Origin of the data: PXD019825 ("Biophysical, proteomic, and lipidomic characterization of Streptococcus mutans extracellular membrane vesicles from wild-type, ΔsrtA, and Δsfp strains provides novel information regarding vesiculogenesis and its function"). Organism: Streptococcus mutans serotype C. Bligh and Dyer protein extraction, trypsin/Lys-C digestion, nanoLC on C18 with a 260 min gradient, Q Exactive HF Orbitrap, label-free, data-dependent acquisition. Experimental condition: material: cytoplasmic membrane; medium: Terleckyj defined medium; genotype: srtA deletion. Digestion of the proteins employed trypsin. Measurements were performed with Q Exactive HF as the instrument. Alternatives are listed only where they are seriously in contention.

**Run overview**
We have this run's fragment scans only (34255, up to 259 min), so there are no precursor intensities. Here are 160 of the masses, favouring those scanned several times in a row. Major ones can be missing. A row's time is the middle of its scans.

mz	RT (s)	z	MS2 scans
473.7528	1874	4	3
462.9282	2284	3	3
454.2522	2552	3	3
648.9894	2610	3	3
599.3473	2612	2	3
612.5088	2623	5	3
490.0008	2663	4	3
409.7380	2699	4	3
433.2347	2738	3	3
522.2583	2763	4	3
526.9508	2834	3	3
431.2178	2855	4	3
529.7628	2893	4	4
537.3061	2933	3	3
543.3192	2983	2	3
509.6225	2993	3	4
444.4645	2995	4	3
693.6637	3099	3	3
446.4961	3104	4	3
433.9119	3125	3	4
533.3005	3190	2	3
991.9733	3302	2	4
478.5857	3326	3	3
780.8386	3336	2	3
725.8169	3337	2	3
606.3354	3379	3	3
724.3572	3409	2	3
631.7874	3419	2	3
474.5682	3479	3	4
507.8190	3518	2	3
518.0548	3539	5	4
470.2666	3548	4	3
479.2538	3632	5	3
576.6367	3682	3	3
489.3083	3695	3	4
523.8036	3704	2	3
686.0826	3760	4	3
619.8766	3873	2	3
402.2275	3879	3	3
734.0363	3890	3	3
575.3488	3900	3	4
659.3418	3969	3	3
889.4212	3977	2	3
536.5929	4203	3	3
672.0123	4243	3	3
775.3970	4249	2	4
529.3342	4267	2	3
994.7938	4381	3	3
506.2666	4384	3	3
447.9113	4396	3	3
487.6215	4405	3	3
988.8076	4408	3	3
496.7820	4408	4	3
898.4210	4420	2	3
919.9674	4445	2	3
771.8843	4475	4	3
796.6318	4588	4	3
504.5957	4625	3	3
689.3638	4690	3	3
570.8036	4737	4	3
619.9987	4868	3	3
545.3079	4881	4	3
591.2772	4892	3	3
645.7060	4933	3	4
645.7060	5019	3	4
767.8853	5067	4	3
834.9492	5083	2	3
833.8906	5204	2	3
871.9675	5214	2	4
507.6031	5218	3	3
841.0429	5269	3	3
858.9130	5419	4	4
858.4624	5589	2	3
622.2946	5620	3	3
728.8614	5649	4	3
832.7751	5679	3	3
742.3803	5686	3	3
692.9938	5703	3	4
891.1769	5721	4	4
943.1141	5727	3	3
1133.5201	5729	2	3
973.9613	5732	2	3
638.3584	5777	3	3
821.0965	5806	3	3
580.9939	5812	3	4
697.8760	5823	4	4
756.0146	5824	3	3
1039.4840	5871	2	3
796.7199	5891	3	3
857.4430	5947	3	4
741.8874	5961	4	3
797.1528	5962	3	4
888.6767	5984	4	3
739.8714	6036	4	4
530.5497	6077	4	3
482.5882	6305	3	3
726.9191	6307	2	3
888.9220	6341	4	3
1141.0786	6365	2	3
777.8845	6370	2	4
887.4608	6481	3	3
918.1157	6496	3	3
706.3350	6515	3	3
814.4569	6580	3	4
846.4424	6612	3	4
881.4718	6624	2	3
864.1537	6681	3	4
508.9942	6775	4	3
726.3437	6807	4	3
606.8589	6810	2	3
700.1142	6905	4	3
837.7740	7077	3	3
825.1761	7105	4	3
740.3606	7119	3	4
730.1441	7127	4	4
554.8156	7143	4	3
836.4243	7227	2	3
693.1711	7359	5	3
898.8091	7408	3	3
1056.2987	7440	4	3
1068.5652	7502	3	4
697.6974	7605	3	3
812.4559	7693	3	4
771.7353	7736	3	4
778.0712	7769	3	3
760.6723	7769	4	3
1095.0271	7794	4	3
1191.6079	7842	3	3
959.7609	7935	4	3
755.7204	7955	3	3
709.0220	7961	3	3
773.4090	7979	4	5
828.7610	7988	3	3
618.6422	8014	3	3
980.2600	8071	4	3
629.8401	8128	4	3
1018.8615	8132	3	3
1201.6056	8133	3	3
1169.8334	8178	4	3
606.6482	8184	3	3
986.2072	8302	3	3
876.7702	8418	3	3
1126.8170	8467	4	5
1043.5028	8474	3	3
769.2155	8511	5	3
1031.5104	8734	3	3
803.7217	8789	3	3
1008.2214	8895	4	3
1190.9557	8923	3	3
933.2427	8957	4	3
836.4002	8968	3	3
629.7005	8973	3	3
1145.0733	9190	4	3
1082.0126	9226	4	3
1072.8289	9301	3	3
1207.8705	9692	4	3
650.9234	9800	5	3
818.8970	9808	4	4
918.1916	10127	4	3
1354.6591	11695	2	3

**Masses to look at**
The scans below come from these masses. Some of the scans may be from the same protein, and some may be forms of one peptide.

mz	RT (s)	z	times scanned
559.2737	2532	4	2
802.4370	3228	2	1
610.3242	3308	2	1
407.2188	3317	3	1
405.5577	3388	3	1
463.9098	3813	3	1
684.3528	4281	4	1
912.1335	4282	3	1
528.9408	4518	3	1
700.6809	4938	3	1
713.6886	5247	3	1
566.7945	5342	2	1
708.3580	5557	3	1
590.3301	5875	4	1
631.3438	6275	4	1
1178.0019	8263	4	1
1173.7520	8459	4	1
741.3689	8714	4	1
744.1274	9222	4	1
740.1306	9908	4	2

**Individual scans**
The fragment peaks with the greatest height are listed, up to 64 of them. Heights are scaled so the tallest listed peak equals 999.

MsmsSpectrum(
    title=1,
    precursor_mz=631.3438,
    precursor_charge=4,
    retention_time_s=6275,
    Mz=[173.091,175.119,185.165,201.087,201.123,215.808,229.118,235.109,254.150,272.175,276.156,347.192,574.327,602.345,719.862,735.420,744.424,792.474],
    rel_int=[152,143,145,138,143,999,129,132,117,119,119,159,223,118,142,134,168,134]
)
What each peak is:
a2: 173.09
b2: 201.09
y2: 276.16
y3: 347.19
y6: 602.35
y14++: 735.42
y8: 744.42
Best candidate: EAVLDSSTHIVRLEVEAAAALAEK (90%)
From: Glycine--tRNA ligase beta subunit (glyS, Q8CWY5)

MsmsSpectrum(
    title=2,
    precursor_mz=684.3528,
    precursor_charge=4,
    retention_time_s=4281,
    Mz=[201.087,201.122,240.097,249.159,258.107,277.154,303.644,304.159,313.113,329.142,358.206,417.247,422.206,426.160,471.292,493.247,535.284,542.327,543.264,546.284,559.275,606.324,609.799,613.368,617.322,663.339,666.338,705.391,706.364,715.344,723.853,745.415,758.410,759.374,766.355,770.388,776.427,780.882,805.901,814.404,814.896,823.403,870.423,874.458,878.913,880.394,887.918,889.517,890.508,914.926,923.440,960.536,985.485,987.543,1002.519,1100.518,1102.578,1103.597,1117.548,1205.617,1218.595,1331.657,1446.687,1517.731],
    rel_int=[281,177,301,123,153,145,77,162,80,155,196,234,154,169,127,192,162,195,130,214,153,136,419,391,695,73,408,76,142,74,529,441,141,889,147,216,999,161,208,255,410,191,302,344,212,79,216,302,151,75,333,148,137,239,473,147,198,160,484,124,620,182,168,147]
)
What each peak is:
AE internal: 201.09
EQ-H2O internal: 240.10
YL-CO internal: 249.16
EQ internal: 258.11
YL internal: 277.15
y2: 304.16
AEQ internal: 329.14
b3: 358.21
y3: 417.25
b4: 471.29
y8-NH3++: 493.25
b5: 542.33
y4: 546.28
y9++: 559.28
y10++: 609.80
b6: 613.37
y5: 617.32
y11++: 666.34
y12-NH3++: 715.34
y12++: 723.85
y6: 745.42
b7-H2O: 758.41
y13++: 759.37
b7: 776.43
y14-H2O++: 814.40
y14-NH3++: 814.90
y14++: 823.40
y7: 874.46
y15-H2O++: 878.91
y15++: 887.92
b8: 889.52
y16-NH3++: 914.93
y16++: 923.44
b9: 960.54
y8-NH3: 985.49
y8: 1002.52
y9-NH3: 1100.52
y9: 1117.55
y10: 1218.60
y11: 1331.66
y12: 1446.69
y13: 1517.73
Best candidate: TKQIAAYLAEQADLTDQEKAEIER (99%)
From: Glycine--tRNA ligase beta subunit (glyS, Q8CWY5)
Looks chimeric with: KGITVFPHVGGSTEEAELNC[Carbamidomethyl]AIM[Oxidation]AGK (4+, m/z 683.84): y4 422.21, y5 535.28, y6 606.32, y7 766.36, y8 880.39

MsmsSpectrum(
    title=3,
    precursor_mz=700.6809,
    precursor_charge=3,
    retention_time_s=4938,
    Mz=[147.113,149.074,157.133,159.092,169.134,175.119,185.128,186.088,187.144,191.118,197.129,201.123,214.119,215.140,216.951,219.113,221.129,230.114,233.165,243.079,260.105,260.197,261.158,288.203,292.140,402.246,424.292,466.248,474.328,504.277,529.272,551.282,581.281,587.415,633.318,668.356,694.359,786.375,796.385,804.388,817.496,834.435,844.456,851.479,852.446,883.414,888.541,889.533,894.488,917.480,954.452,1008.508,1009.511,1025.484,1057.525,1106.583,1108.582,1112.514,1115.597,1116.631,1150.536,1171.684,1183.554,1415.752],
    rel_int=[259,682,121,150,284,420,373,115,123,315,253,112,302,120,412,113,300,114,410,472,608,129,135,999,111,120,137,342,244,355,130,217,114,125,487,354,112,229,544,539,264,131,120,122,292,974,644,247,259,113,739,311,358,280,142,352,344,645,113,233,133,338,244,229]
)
What each peak is:
y1: 175.12
ASA internal: 230.11
a2: 233.17
b2: 261.16
y2: 288.20
y4: 504.28
y5: 633.32
b7-H2O: 786.38
y6: 796.39
b7: 804.39
y7: 883.41
b8: 917.48
y8: 954.45
y9: 1025.48
b10-H2O: 1057.53
y10: 1112.51
y11: 1183.55
Best candidate: FLGQETQIASAASYETDLR (99%)
From: Glycine--tRNA ligase beta subunit (glyS, Q8CWY5)
Looks chimeric with: MQPVKVDEPSVAETITILK (3+, m/z 700.05): y1 147.11, b2 260.11, y2 260.20, y4 474.33, y5 587.42, y7 817.50, y8 888.54, y11 1171.68, y13 1415.75

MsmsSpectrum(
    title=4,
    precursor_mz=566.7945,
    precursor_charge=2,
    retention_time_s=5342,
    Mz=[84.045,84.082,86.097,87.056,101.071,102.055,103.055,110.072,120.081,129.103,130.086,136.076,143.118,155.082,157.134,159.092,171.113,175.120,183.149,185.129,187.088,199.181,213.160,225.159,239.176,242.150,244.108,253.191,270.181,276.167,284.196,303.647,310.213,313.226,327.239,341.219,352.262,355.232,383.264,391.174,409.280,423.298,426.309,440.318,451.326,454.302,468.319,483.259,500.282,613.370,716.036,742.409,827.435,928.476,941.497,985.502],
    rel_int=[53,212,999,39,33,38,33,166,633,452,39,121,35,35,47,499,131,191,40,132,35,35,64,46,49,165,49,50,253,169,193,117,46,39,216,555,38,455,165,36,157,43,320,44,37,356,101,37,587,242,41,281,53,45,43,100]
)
What each peak is:
imm E-H2O: 84.05
imm L/I: 86.10
imm E: 102.06
imm F: 120.08
imm W: 159.09
y1: 175.12
b2-H2O: 187.09
GW internal: 244.11
b3: 391.17
y4-NH3: 483.26
y4: 500.28
y5: 613.37
y6: 742.41
y7: 928.48
y8: 985.50
Best candidate: FGWEIPLDR (99%)
From: Glycine--tRNA ligase beta subunit (glyS, Q8CWY5)

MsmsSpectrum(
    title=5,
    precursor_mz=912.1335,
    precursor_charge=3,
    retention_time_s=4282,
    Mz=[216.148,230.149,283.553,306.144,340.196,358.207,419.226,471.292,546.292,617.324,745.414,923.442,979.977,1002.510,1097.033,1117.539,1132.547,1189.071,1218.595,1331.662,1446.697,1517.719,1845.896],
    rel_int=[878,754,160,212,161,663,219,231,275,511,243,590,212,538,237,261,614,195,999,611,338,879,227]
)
The same neutral mass as scan 2, at another charge and at about the same time. Shared peaks include that scan's y6, y8, y9, y10, y11, y12, y13 and y16++.
What each peak is:
b2: 230.15
AAY internal: 306.14
b3-H2O: 340.20
b3: 358.21
IAAY internal: 419.23
b4: 471.29
y4: 546.29
y5: 617.32
y6: 745.41
y16++: 923.44
y17++: 979.98
y8: 1002.51
y19++: 1097.03
y9: 1117.54
y20++: 1132.55
y10: 1218.60
y11: 1331.66
y12: 1446.70
y13: 1517.72
y16: 1845.90
Best candidate: TKQIAAYLAEQADLTDQEKAEIER (99%)
From: Glycine--tRNA ligase beta subunit (glyS, Q8CWY5)

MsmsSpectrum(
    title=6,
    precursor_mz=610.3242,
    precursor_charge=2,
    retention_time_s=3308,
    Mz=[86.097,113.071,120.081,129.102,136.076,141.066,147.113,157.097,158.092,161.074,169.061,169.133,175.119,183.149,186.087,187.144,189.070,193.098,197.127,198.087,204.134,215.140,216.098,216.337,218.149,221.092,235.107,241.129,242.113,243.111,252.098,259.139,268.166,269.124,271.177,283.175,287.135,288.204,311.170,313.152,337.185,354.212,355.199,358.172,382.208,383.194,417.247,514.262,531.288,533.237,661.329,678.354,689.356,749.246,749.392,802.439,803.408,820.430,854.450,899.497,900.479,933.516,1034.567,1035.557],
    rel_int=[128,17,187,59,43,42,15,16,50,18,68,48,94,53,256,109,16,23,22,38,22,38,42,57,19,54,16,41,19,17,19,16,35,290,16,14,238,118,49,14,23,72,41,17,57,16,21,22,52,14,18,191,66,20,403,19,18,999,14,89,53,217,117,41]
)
What each peak is:
imm L/I: 86.10
imm F: 120.08
a2: 158.09
b2-NH3: 169.06
y1: 175.12
b2: 186.09
TI-CO internal: 187.14
TI-H2O internal: 197.13
NT-H2O internal: 198.09
TI internal: 215.14
NT internal: 216.10
a3: 259.14
b3-H2O: 269.12
y2-NH3: 271.18
b3: 287.14
y2: 288.20
b4-H2O: 382.21
b4-NH3: 383.19
y3: 417.25
y4-NH3: 514.26
y4: 531.29
y5-NH3: 661.33
y5: 678.35
b7: 689.36
y6: 749.39
b8: 803.41
y7: 820.43
y8: 933.52
y9: 1034.57
Best candidate: ANTIAAFNEIR (99%)
From: Glycine--tRNA ligase beta subunit (glyS, Q8CWY5)

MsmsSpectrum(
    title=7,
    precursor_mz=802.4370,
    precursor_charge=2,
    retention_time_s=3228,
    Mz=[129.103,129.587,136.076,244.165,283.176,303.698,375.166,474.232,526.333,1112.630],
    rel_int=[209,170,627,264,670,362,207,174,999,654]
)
What each peak is:
y1-H2O: 129.10
imm Y: 136.08
y2: 244.17
PGK internal: 283.18
b4-H2O: 375.17
b5-H2O: 474.23
y5: 526.33
y11: 1112.63
Best candidate: AGYTVTDLSGLPGKPK (60%); another sequence or form (40%)
From: Aldoketomutase (lguL, Q8DSZ8), if the peptide is right

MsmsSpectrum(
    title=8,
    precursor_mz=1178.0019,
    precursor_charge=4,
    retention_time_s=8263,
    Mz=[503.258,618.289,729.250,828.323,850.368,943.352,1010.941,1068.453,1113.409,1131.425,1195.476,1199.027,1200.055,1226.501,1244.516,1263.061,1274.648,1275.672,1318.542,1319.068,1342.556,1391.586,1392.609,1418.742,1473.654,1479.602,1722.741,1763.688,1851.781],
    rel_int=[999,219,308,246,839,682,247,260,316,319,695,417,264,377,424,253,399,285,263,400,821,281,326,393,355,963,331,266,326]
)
What each peak is:
y4: 503.26
y5: 618.29
b6: 729.25
b7: 828.32
y7: 850.37
b8: 943.35
y17++: 1010.94
y18++: 1068.45
b10-H2O: 1113.41
b10: 1131.43
y10: 1195.48
b11-H2O: 1226.50
b11: 1244.52
y21++: 1263.06
y22-NH3++: 1318.54
y11: 1342.56
b12: 1391.59
y12: 1479.60
b15: 1763.69
Best candidate: SNHNEM[Oxidation]VDTSIFENEYEQELFDAVEELHFTEDMTDNVDR at M+1 (80%); SNHNEM[Oxidation]VDTSIFEN[Deamidated]EYEQELFDAVEELHFTEDMTDNVDR (5%); another sequence or form (15%)
A deamidated peptide is hard to tell from a heavier isotope of the unmodified one.
From: Glycine--tRNA ligase beta subunit (glyS, Q8CWY5)

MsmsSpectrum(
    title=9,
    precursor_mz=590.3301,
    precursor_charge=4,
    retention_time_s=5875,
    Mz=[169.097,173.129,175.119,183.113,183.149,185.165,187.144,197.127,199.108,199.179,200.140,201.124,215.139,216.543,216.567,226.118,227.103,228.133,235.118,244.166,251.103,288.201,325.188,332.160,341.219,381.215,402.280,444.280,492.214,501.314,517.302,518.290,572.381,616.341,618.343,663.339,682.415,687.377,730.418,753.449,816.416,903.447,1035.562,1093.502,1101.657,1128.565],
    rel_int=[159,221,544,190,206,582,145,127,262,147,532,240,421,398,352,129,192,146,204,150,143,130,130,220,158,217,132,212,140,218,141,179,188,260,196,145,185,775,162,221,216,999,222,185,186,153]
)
What each peak is:
a2: 200.14
b2: 228.13
b3: 341.22
y4: 444.28
y5: 572.38
y11-NH3++: 616.34
b6: 682.42
y10: 1101.66
Best candidate: NLLVELGLEEM[Oxidation]PAYVVKPSIK (90%)
From: Glycine--tRNA ligase beta subunit (glyS, Q8CWY5)
Looks chimeric with: KTPLLEALSEADNVLR (3+, m/z 590.33): y1 175.12, y2 288.20, y4 501.31, y6 687.38, b7 753.45, y7 816.42, y8 903.45

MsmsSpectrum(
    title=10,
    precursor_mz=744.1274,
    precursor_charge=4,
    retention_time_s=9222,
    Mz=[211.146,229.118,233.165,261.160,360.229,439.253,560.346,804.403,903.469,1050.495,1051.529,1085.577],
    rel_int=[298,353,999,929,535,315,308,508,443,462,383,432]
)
What each peak is:
PI internal: 211.15
ID internal: 229.12
a2: 233.17
b2: 261.16
b3: 360.23
PIID internal: 439.25
b5: 560.35
y7: 804.40
y8: 903.47
y9: 1050.50
y10-CH4SO: 1085.58
Best candidate: LFVLSPIIDAFFDNTMVM[Oxidation]VDDEAVKK (45%); LFVLSPIIDAFFDNTM[Oxidation]VMVDDEAVKK (10%); another sequence or form (45%)
Same sequence; the site is what is uncertain.
From: Glycine--tRNA ligase beta subunit (glyS, Q8CWY5), if the peptide is right

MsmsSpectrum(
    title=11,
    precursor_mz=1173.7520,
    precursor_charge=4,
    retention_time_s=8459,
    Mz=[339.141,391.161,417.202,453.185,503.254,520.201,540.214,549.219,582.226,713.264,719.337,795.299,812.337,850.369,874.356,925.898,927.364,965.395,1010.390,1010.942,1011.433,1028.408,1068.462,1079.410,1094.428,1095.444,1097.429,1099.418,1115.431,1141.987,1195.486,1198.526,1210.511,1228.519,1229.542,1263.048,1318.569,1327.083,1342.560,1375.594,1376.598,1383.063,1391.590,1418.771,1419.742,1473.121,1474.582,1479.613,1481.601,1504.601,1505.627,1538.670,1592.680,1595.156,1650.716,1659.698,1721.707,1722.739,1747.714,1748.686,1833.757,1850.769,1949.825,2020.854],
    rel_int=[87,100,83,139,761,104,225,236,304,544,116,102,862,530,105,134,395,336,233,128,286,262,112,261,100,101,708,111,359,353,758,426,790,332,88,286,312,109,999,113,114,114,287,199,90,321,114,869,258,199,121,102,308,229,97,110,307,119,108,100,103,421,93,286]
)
What each peak is:
b3: 339.14
FEN internal: 391.16
b4: 453.19
y4: 503.25
FENE internal: 520.20
b10-H2O++: 549.22
b5: 582.23
b6: 713.26
y6: 719.34
b7-NH3: 795.30
b7: 812.34
y7: 850.37
b15++: 874.36
y15++: 925.90
b8: 927.36
y8: 965.40
b9-H2O: 1010.39
y17++: 1010.94
b17-H2O++: 1011.43
b9: 1028.41
y18++: 1068.46
y9: 1094.43
b10-H2O: 1097.43
b10: 1115.43
y19++: 1141.99
y10: 1195.49
y20++: 1198.53
b11-H2O: 1210.51
b11: 1228.52
y21++: 1263.05
y22-NH3++: 1318.57
y22++: 1327.08
y11: 1342.56
b12: 1375.59
b12 13C: 1376.60
y23-NH3++: 1383.06
y23++: 1391.59
y24++: 1473.12
y12: 1479.61
b13: 1504.60
y13: 1592.68
y27-NH3++: 1650.72
y14: 1721.71
b15: 1747.71
y15-NH3: 1833.76
y15: 1850.77
y16: 1949.83
y17: 2020.85
Best candidate: SNHNEMVDTSIFENEYEQELFDAVEELHFTEDMTDNVDR (99%)
From: Glycine--tRNA ligase beta subunit (glyS, Q8CWY5)

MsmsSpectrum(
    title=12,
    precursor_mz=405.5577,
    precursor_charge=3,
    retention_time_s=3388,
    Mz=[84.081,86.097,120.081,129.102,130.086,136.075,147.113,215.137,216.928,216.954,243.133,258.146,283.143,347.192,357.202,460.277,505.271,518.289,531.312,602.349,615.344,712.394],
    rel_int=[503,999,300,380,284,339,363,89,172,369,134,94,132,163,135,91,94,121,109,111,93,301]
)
What each peak is:
imm K-NH3: 84.08
imm L/I: 86.10
y1-H2O: 129.10
y1-NH3: 130.09
y1: 147.11
a2: 215.14
b2: 243.13
y2-H2O: 258.15
y3: 347.19
y4: 460.28
y5: 531.31
y6: 602.35
Best candidate: LEVEAAAALAEK (99%)
From: Glycine--tRNA ligase beta subunit (glyS, Q8CWY5)

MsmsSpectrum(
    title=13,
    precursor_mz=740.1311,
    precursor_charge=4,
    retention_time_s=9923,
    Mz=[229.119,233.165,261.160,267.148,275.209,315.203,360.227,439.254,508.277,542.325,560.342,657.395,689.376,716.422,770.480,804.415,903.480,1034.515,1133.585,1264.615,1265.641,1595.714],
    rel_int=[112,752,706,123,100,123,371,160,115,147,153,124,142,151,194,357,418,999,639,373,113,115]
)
What each peak is:
ID internal: 229.12
a2: 233.17
b2: 261.16
y2: 275.21
b3: 360.23
PIID internal: 439.25
b5: 560.34
b6: 657.40
y6: 689.38
b7: 770.48
y7: 804.42
y8: 903.48
y9: 1034.52
y10: 1133.59
y11: 1264.62
Best candidate: LFVLSPIIDAFFDNTMVMVDDEAVKK (90%)
From: Glycine--tRNA ligase beta subunit (glyS, Q8CWY5)

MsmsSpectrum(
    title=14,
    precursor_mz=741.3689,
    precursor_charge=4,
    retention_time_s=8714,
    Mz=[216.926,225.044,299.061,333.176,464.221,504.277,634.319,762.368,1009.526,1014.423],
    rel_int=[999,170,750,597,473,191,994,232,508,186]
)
What each peak is:
y3: 333.18
y4: 464.22
KFDL internal: 504.28
y6: 634.32
y7: 762.37
b9: 1009.53
Best candidate: AASIYKFDLLTGMVGEFDELQGIMGEK (60%); another sequence or form (40%)
From: Glycine--tRNA ligase beta subunit (glyS, Q8CWY5), if the peptide is right

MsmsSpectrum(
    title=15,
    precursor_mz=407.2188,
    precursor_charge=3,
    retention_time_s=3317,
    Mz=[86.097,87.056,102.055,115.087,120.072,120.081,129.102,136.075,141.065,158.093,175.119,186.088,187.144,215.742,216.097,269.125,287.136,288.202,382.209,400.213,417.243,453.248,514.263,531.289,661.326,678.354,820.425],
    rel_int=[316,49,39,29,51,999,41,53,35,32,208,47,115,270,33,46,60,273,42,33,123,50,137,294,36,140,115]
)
Same neutral mass as scan 6, in a different charge state and at about the same time. Recurring here: that scan's b2, b3, y1, y2, y3, y4, y5 and y7.
What each peak is:
imm L/I: 86.10
imm N: 87.06
imm E: 102.06
imm F: 120.08
a2: 158.09
y1: 175.12
b2: 186.09
NT internal: 216.10
b3-H2O: 269.13
b3: 287.14
y2: 288.20
b4-H2O: 382.21
b4: 400.21
y3: 417.24
b5-H2O: 453.25
y4-NH3: 514.26
y4: 531.29
y5-NH3: 661.33
y5: 678.35
y7: 820.43
Best candidate: ANTIAAFNEIR (99%)
From: Glycine--tRNA ligase beta subunit (glyS, Q8CWY5)

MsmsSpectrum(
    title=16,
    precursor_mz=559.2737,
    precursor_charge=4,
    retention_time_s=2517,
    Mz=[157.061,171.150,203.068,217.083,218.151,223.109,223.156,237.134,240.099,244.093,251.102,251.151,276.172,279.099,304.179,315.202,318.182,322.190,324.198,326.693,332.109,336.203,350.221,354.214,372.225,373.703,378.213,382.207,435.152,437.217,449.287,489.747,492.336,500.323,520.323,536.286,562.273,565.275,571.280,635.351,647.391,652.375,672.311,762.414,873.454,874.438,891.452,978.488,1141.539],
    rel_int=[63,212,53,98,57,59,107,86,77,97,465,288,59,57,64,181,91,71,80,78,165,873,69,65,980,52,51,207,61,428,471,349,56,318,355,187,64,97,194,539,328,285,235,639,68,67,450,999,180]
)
What each peak is:
a2: 171.15
SD internal: 203.07
SE internal: 217.08
y2: 218.15
YS-CO internal: 223.11
HL-CO internal: 223.16
VH internal: 237.13
DQ internal: 244.09
YS internal: 251.10
HL internal: 251.15
FK internal: 276.17
DY internal: 279.10
y3: 315.20
b6++: 318.18
y6++: 324.20
SED internal: 332.11
b3: 336.20
VHL internal: 350.22
y4-H2O: 354.21
y4: 372.23
b7++: 382.21
HLAD internal: 437.22
b4: 449.29
b9++: 489.75
y5: 500.32
b5: 520.32
y10-H2O++: 562.27
y10++: 571.28
b6: 635.35
y6: 647.39
b12++: 672.31
y7: 762.41
b8-H2O: 873.45
b8-NH3: 874.44
b9: 978.49
y10: 1141.54
Best candidate: VVHLADQQSDYSEDFKGPAK (99%)
From: Glycine--tRNA ligase beta subunit (glyS, Q8CWY5)

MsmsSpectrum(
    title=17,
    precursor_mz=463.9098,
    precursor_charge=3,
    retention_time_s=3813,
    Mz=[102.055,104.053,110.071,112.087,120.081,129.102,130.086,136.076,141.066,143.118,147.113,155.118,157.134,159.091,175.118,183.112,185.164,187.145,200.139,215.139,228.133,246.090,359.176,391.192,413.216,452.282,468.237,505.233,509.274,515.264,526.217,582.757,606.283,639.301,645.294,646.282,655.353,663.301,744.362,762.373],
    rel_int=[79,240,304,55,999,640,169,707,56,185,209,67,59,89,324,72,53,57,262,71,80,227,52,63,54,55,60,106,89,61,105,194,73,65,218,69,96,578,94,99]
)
What each peak is:
imm E: 102.06
imm M: 104.05
imm R-NH3: 112.09
y1: 175.12
b2: 246.09
b3: 359.18
y3: 391.19
y4: 505.23
b5: 515.26
y5: 606.28
y6-H2O: 645.29
y6-NH3: 646.28
y6: 663.30
y7-H2O: 744.36
y7: 762.37
Best candidate: MNLVGIVGTNSER (99%)
From: NADPH-dependent FMN reductase-like domain-containing protein (SMU_179, Q8DW89)

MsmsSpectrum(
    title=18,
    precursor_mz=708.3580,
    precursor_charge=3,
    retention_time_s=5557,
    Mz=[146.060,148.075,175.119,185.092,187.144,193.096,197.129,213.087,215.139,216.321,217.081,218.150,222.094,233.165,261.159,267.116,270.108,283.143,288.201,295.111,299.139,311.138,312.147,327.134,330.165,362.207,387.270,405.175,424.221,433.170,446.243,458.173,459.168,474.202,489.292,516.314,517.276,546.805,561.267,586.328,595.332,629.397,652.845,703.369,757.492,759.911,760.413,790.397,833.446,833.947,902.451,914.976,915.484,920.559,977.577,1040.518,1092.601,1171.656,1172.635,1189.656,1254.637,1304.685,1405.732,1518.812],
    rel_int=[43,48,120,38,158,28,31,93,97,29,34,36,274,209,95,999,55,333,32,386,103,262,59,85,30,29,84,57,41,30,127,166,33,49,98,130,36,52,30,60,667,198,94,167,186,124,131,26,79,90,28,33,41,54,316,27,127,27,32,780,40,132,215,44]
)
What each peak is:
y1: 175.12
DP-CO internal: 185.09
IT-CO internal: 187.14
IT-H2O internal: 197.13
DP internal: 213.09
IT internal: 215.14
TD internal: 217.08
FI-CO internal: 233.17
FI internal: 261.16
a2: 267.12
PDG internal: 270.11
YF-CO internal: 283.14
y2: 288.20
b2: 295.11
YY-CO internal: 299.14
YF internal: 311.14
YY internal: 327.13
ITD internal: 330.17
FIT internal: 362.21
y3: 387.27
YFI internal: 424.22
PDGY internal: 433.17
b3: 458.17
YYF internal: 474.20
y8++: 489.29
y4: 516.31
y9++: 546.81
PDGYK internal: 561.27
y10-H2O++: 586.33
y10++: 595.33
y5: 629.40
y11++: 652.85
y12++: 703.37
y6: 757.49
y13++: 759.91
y13++ 13C: 760.41
y14++: 833.45
y14++ 13C: 833.95
y15++: 914.98
y15++ 13C: 915.48
y7: 920.56
y8: 977.58
y9: 1092.60
y10-H2O: 1171.66
y10-NH3: 1172.64
y10: 1189.66
y11: 1304.69
y12: 1405.73
y13: 1518.81
Best candidate: MYYFITDPDGYKIEVIR (99%)
From: Aldoketomutase (lguL, Q8DSZ8)

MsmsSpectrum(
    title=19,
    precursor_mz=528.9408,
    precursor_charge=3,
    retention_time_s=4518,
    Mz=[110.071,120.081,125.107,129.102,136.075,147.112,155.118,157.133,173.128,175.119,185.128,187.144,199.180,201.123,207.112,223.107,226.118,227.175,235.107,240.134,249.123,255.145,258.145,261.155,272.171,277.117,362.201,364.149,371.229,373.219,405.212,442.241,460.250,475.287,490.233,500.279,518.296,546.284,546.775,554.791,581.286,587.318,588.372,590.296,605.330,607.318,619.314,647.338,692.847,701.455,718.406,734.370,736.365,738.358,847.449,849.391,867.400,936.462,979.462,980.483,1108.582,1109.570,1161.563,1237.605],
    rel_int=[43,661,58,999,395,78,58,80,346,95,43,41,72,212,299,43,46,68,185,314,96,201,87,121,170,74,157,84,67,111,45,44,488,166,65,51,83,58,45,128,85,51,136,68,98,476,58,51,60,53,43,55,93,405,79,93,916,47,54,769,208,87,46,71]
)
What each peak is:
imm F: 120.08
a2: 173.13
y1: 175.12
b2: 201.12
SF-CO internal: 207.11
SF internal: 235.11
EK-H2O internal: 240.13
FE-CO internal: 249.12
y2-NH3: 255.15
EK internal: 258.15
y2: 272.17
FE internal: 277.12
SFE internal: 364.15
EKI internal: 371.23
y3: 373.22
FEK internal: 405.21
y4-H2O: 442.24
y4: 460.25
FEKI internal: 518.30
y9-NH3++: 546.28
y9++: 554.79
b5-H2O: 587.32
y5-NH3: 590.30
b5: 605.33
y5: 607.32
y10++: 619.31
y11++: 692.85
b6: 718.41
y12++: 736.37
y6: 738.36
b7: 847.45
y7-H2O: 849.39
y7: 867.40
y8: 980.48
y9: 1108.58
Best candidate: LSFEKIEMFSTPR (99%)
From: Glycine--tRNA ligase beta subunit (glyS, Q8CWY5)
Looks chimeric with: KYTHYNTALSYALLLTNK (4+, m/z 529.29): y1 147.11, y2 261.16, y3 362.20, y4 475.29, y5 588.37, y6 701.46, b8 979.46

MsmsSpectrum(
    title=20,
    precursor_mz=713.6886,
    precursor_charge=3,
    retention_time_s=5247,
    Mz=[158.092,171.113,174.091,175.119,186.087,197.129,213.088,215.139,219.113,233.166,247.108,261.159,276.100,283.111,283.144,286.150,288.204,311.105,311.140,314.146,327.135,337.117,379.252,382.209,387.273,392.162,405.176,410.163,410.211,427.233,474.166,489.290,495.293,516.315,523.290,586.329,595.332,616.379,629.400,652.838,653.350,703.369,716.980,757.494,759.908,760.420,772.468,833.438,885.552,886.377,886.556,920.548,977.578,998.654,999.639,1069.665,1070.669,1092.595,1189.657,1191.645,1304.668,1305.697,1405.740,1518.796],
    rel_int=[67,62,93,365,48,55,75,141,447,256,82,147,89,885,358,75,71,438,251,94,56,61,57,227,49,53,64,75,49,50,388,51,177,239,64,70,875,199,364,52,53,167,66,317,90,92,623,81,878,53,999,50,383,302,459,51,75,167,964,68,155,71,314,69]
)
Against scan 18, this peptide measures about 15.99 Da heavier. The peaks in common include that scan's y10++, y11, y11++, y12, y12++, y13, y13++ and y14++. Moved by the same mass: scan 18's b2 to 311.11, b3 to 474.17.
What each peak is:
y1-NH3: 158.09
y1: 175.12
IT-H2O internal: 197.13
DP internal: 213.09
IT internal: 215.14
FI-CO internal: 233.17
b2-CH4SO: 247.11
FI internal: 261.16
a2: 283.11
YF-CO internal: 283.14
y2: 288.20
b2: 311.11
YF internal: 311.14
YY internal: 327.14
y6++: 379.25
y3: 387.27
b3: 474.17
y8++: 489.29
y4: 516.32
y10-H2O++: 586.33
y10++: 595.33
y5: 629.40
y11++: 652.84
y12++: 703.37
y6: 757.49
y13++: 759.91
y14++: 833.44
y7: 920.55
y8: 977.58
y9: 1092.60
y10: 1189.66
y11: 1304.67
y12: 1405.74
y13: 1518.80
Best candidate: M[Oxidation]YYFITDPDGYKIEVIR (99%)
From: Aldoketomutase (lguL, Q8DSZ8)
Looks chimeric with: LGANAILGVSIAVAR (2+, m/z 712.93): b2 171.11, y6 616.38, y8 772.47, y9 885.55, y11 1069.67

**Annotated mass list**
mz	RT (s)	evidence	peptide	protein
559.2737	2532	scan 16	VVHLADQQSDYSEDFKGPAK	glyS
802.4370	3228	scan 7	AGYTVTDLSGLPGKPK (uncertain)	lguL, if the peptide is right
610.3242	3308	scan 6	ANTIAAFNEIR	glyS
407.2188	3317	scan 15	ANTIAAFNEIR	glyS
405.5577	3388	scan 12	LEVEAAAALAEK	glyS
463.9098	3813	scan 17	MNLVGIVGTNSER	NADPH-dependent FMN reductase-like domain-containing protein (Q8DW89)
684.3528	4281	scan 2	TKQIAAYLAEQADLTDQEKAEIER	glyS
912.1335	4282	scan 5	TKQIAAYLAEQADLTDQEKAEIER	glyS
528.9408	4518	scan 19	LSFEKIEMFSTPR	glyS
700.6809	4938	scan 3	FLGQETQIASAASYETDLR	glyS
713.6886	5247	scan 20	M[Oxidation]YYFITDPDGYKIEVIR	lguL
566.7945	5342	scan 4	FGWEIPLDR	glyS
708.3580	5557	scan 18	MYYFITDPDGYKIEVIR	lguL
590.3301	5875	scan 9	NLLVELGLEEM[Oxidation]PAYVVKPSIK	glyS
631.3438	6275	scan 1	EAVLDSSTHIVRLEVEAAAALAEK	glyS
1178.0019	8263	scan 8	SNHNEM[Oxidation]VDTSIFENEYEQELFDAVEELHFTEDMTDNVDR at M+1 (uncertain)	glyS
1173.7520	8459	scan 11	SNHNEMVDTSIFENEYEQELFDAVEELHFTEDMTDNVDR	glyS
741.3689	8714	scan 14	AASIYKFDLLTGMVGEFDELQGIMGEK (uncertain)	glyS, if the peptide is right
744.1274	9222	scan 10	LFVLSPIIDAFFDNTMVM[Oxidation]VDDEAVKK (only a guess)	glyS, if the peptide is right
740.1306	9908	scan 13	LFVLSPIIDAFFDNTMVMVDDEAVKK	glyS

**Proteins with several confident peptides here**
- Scans 1, 2, 3, 4, 5, 6, 8, 9, 11, 12, 13, 15, 16 and 19: 11 peptides of Glycine--tRNA ligase beta subunit (glyS, Q8CWY5). These scans cover residues 4-24, 39-51, 57-76, 189-207, 364-387, 493-501, 544-567, 590-654 and 667-677 of its 679 residues. Scans 10 and 14 may belong here too.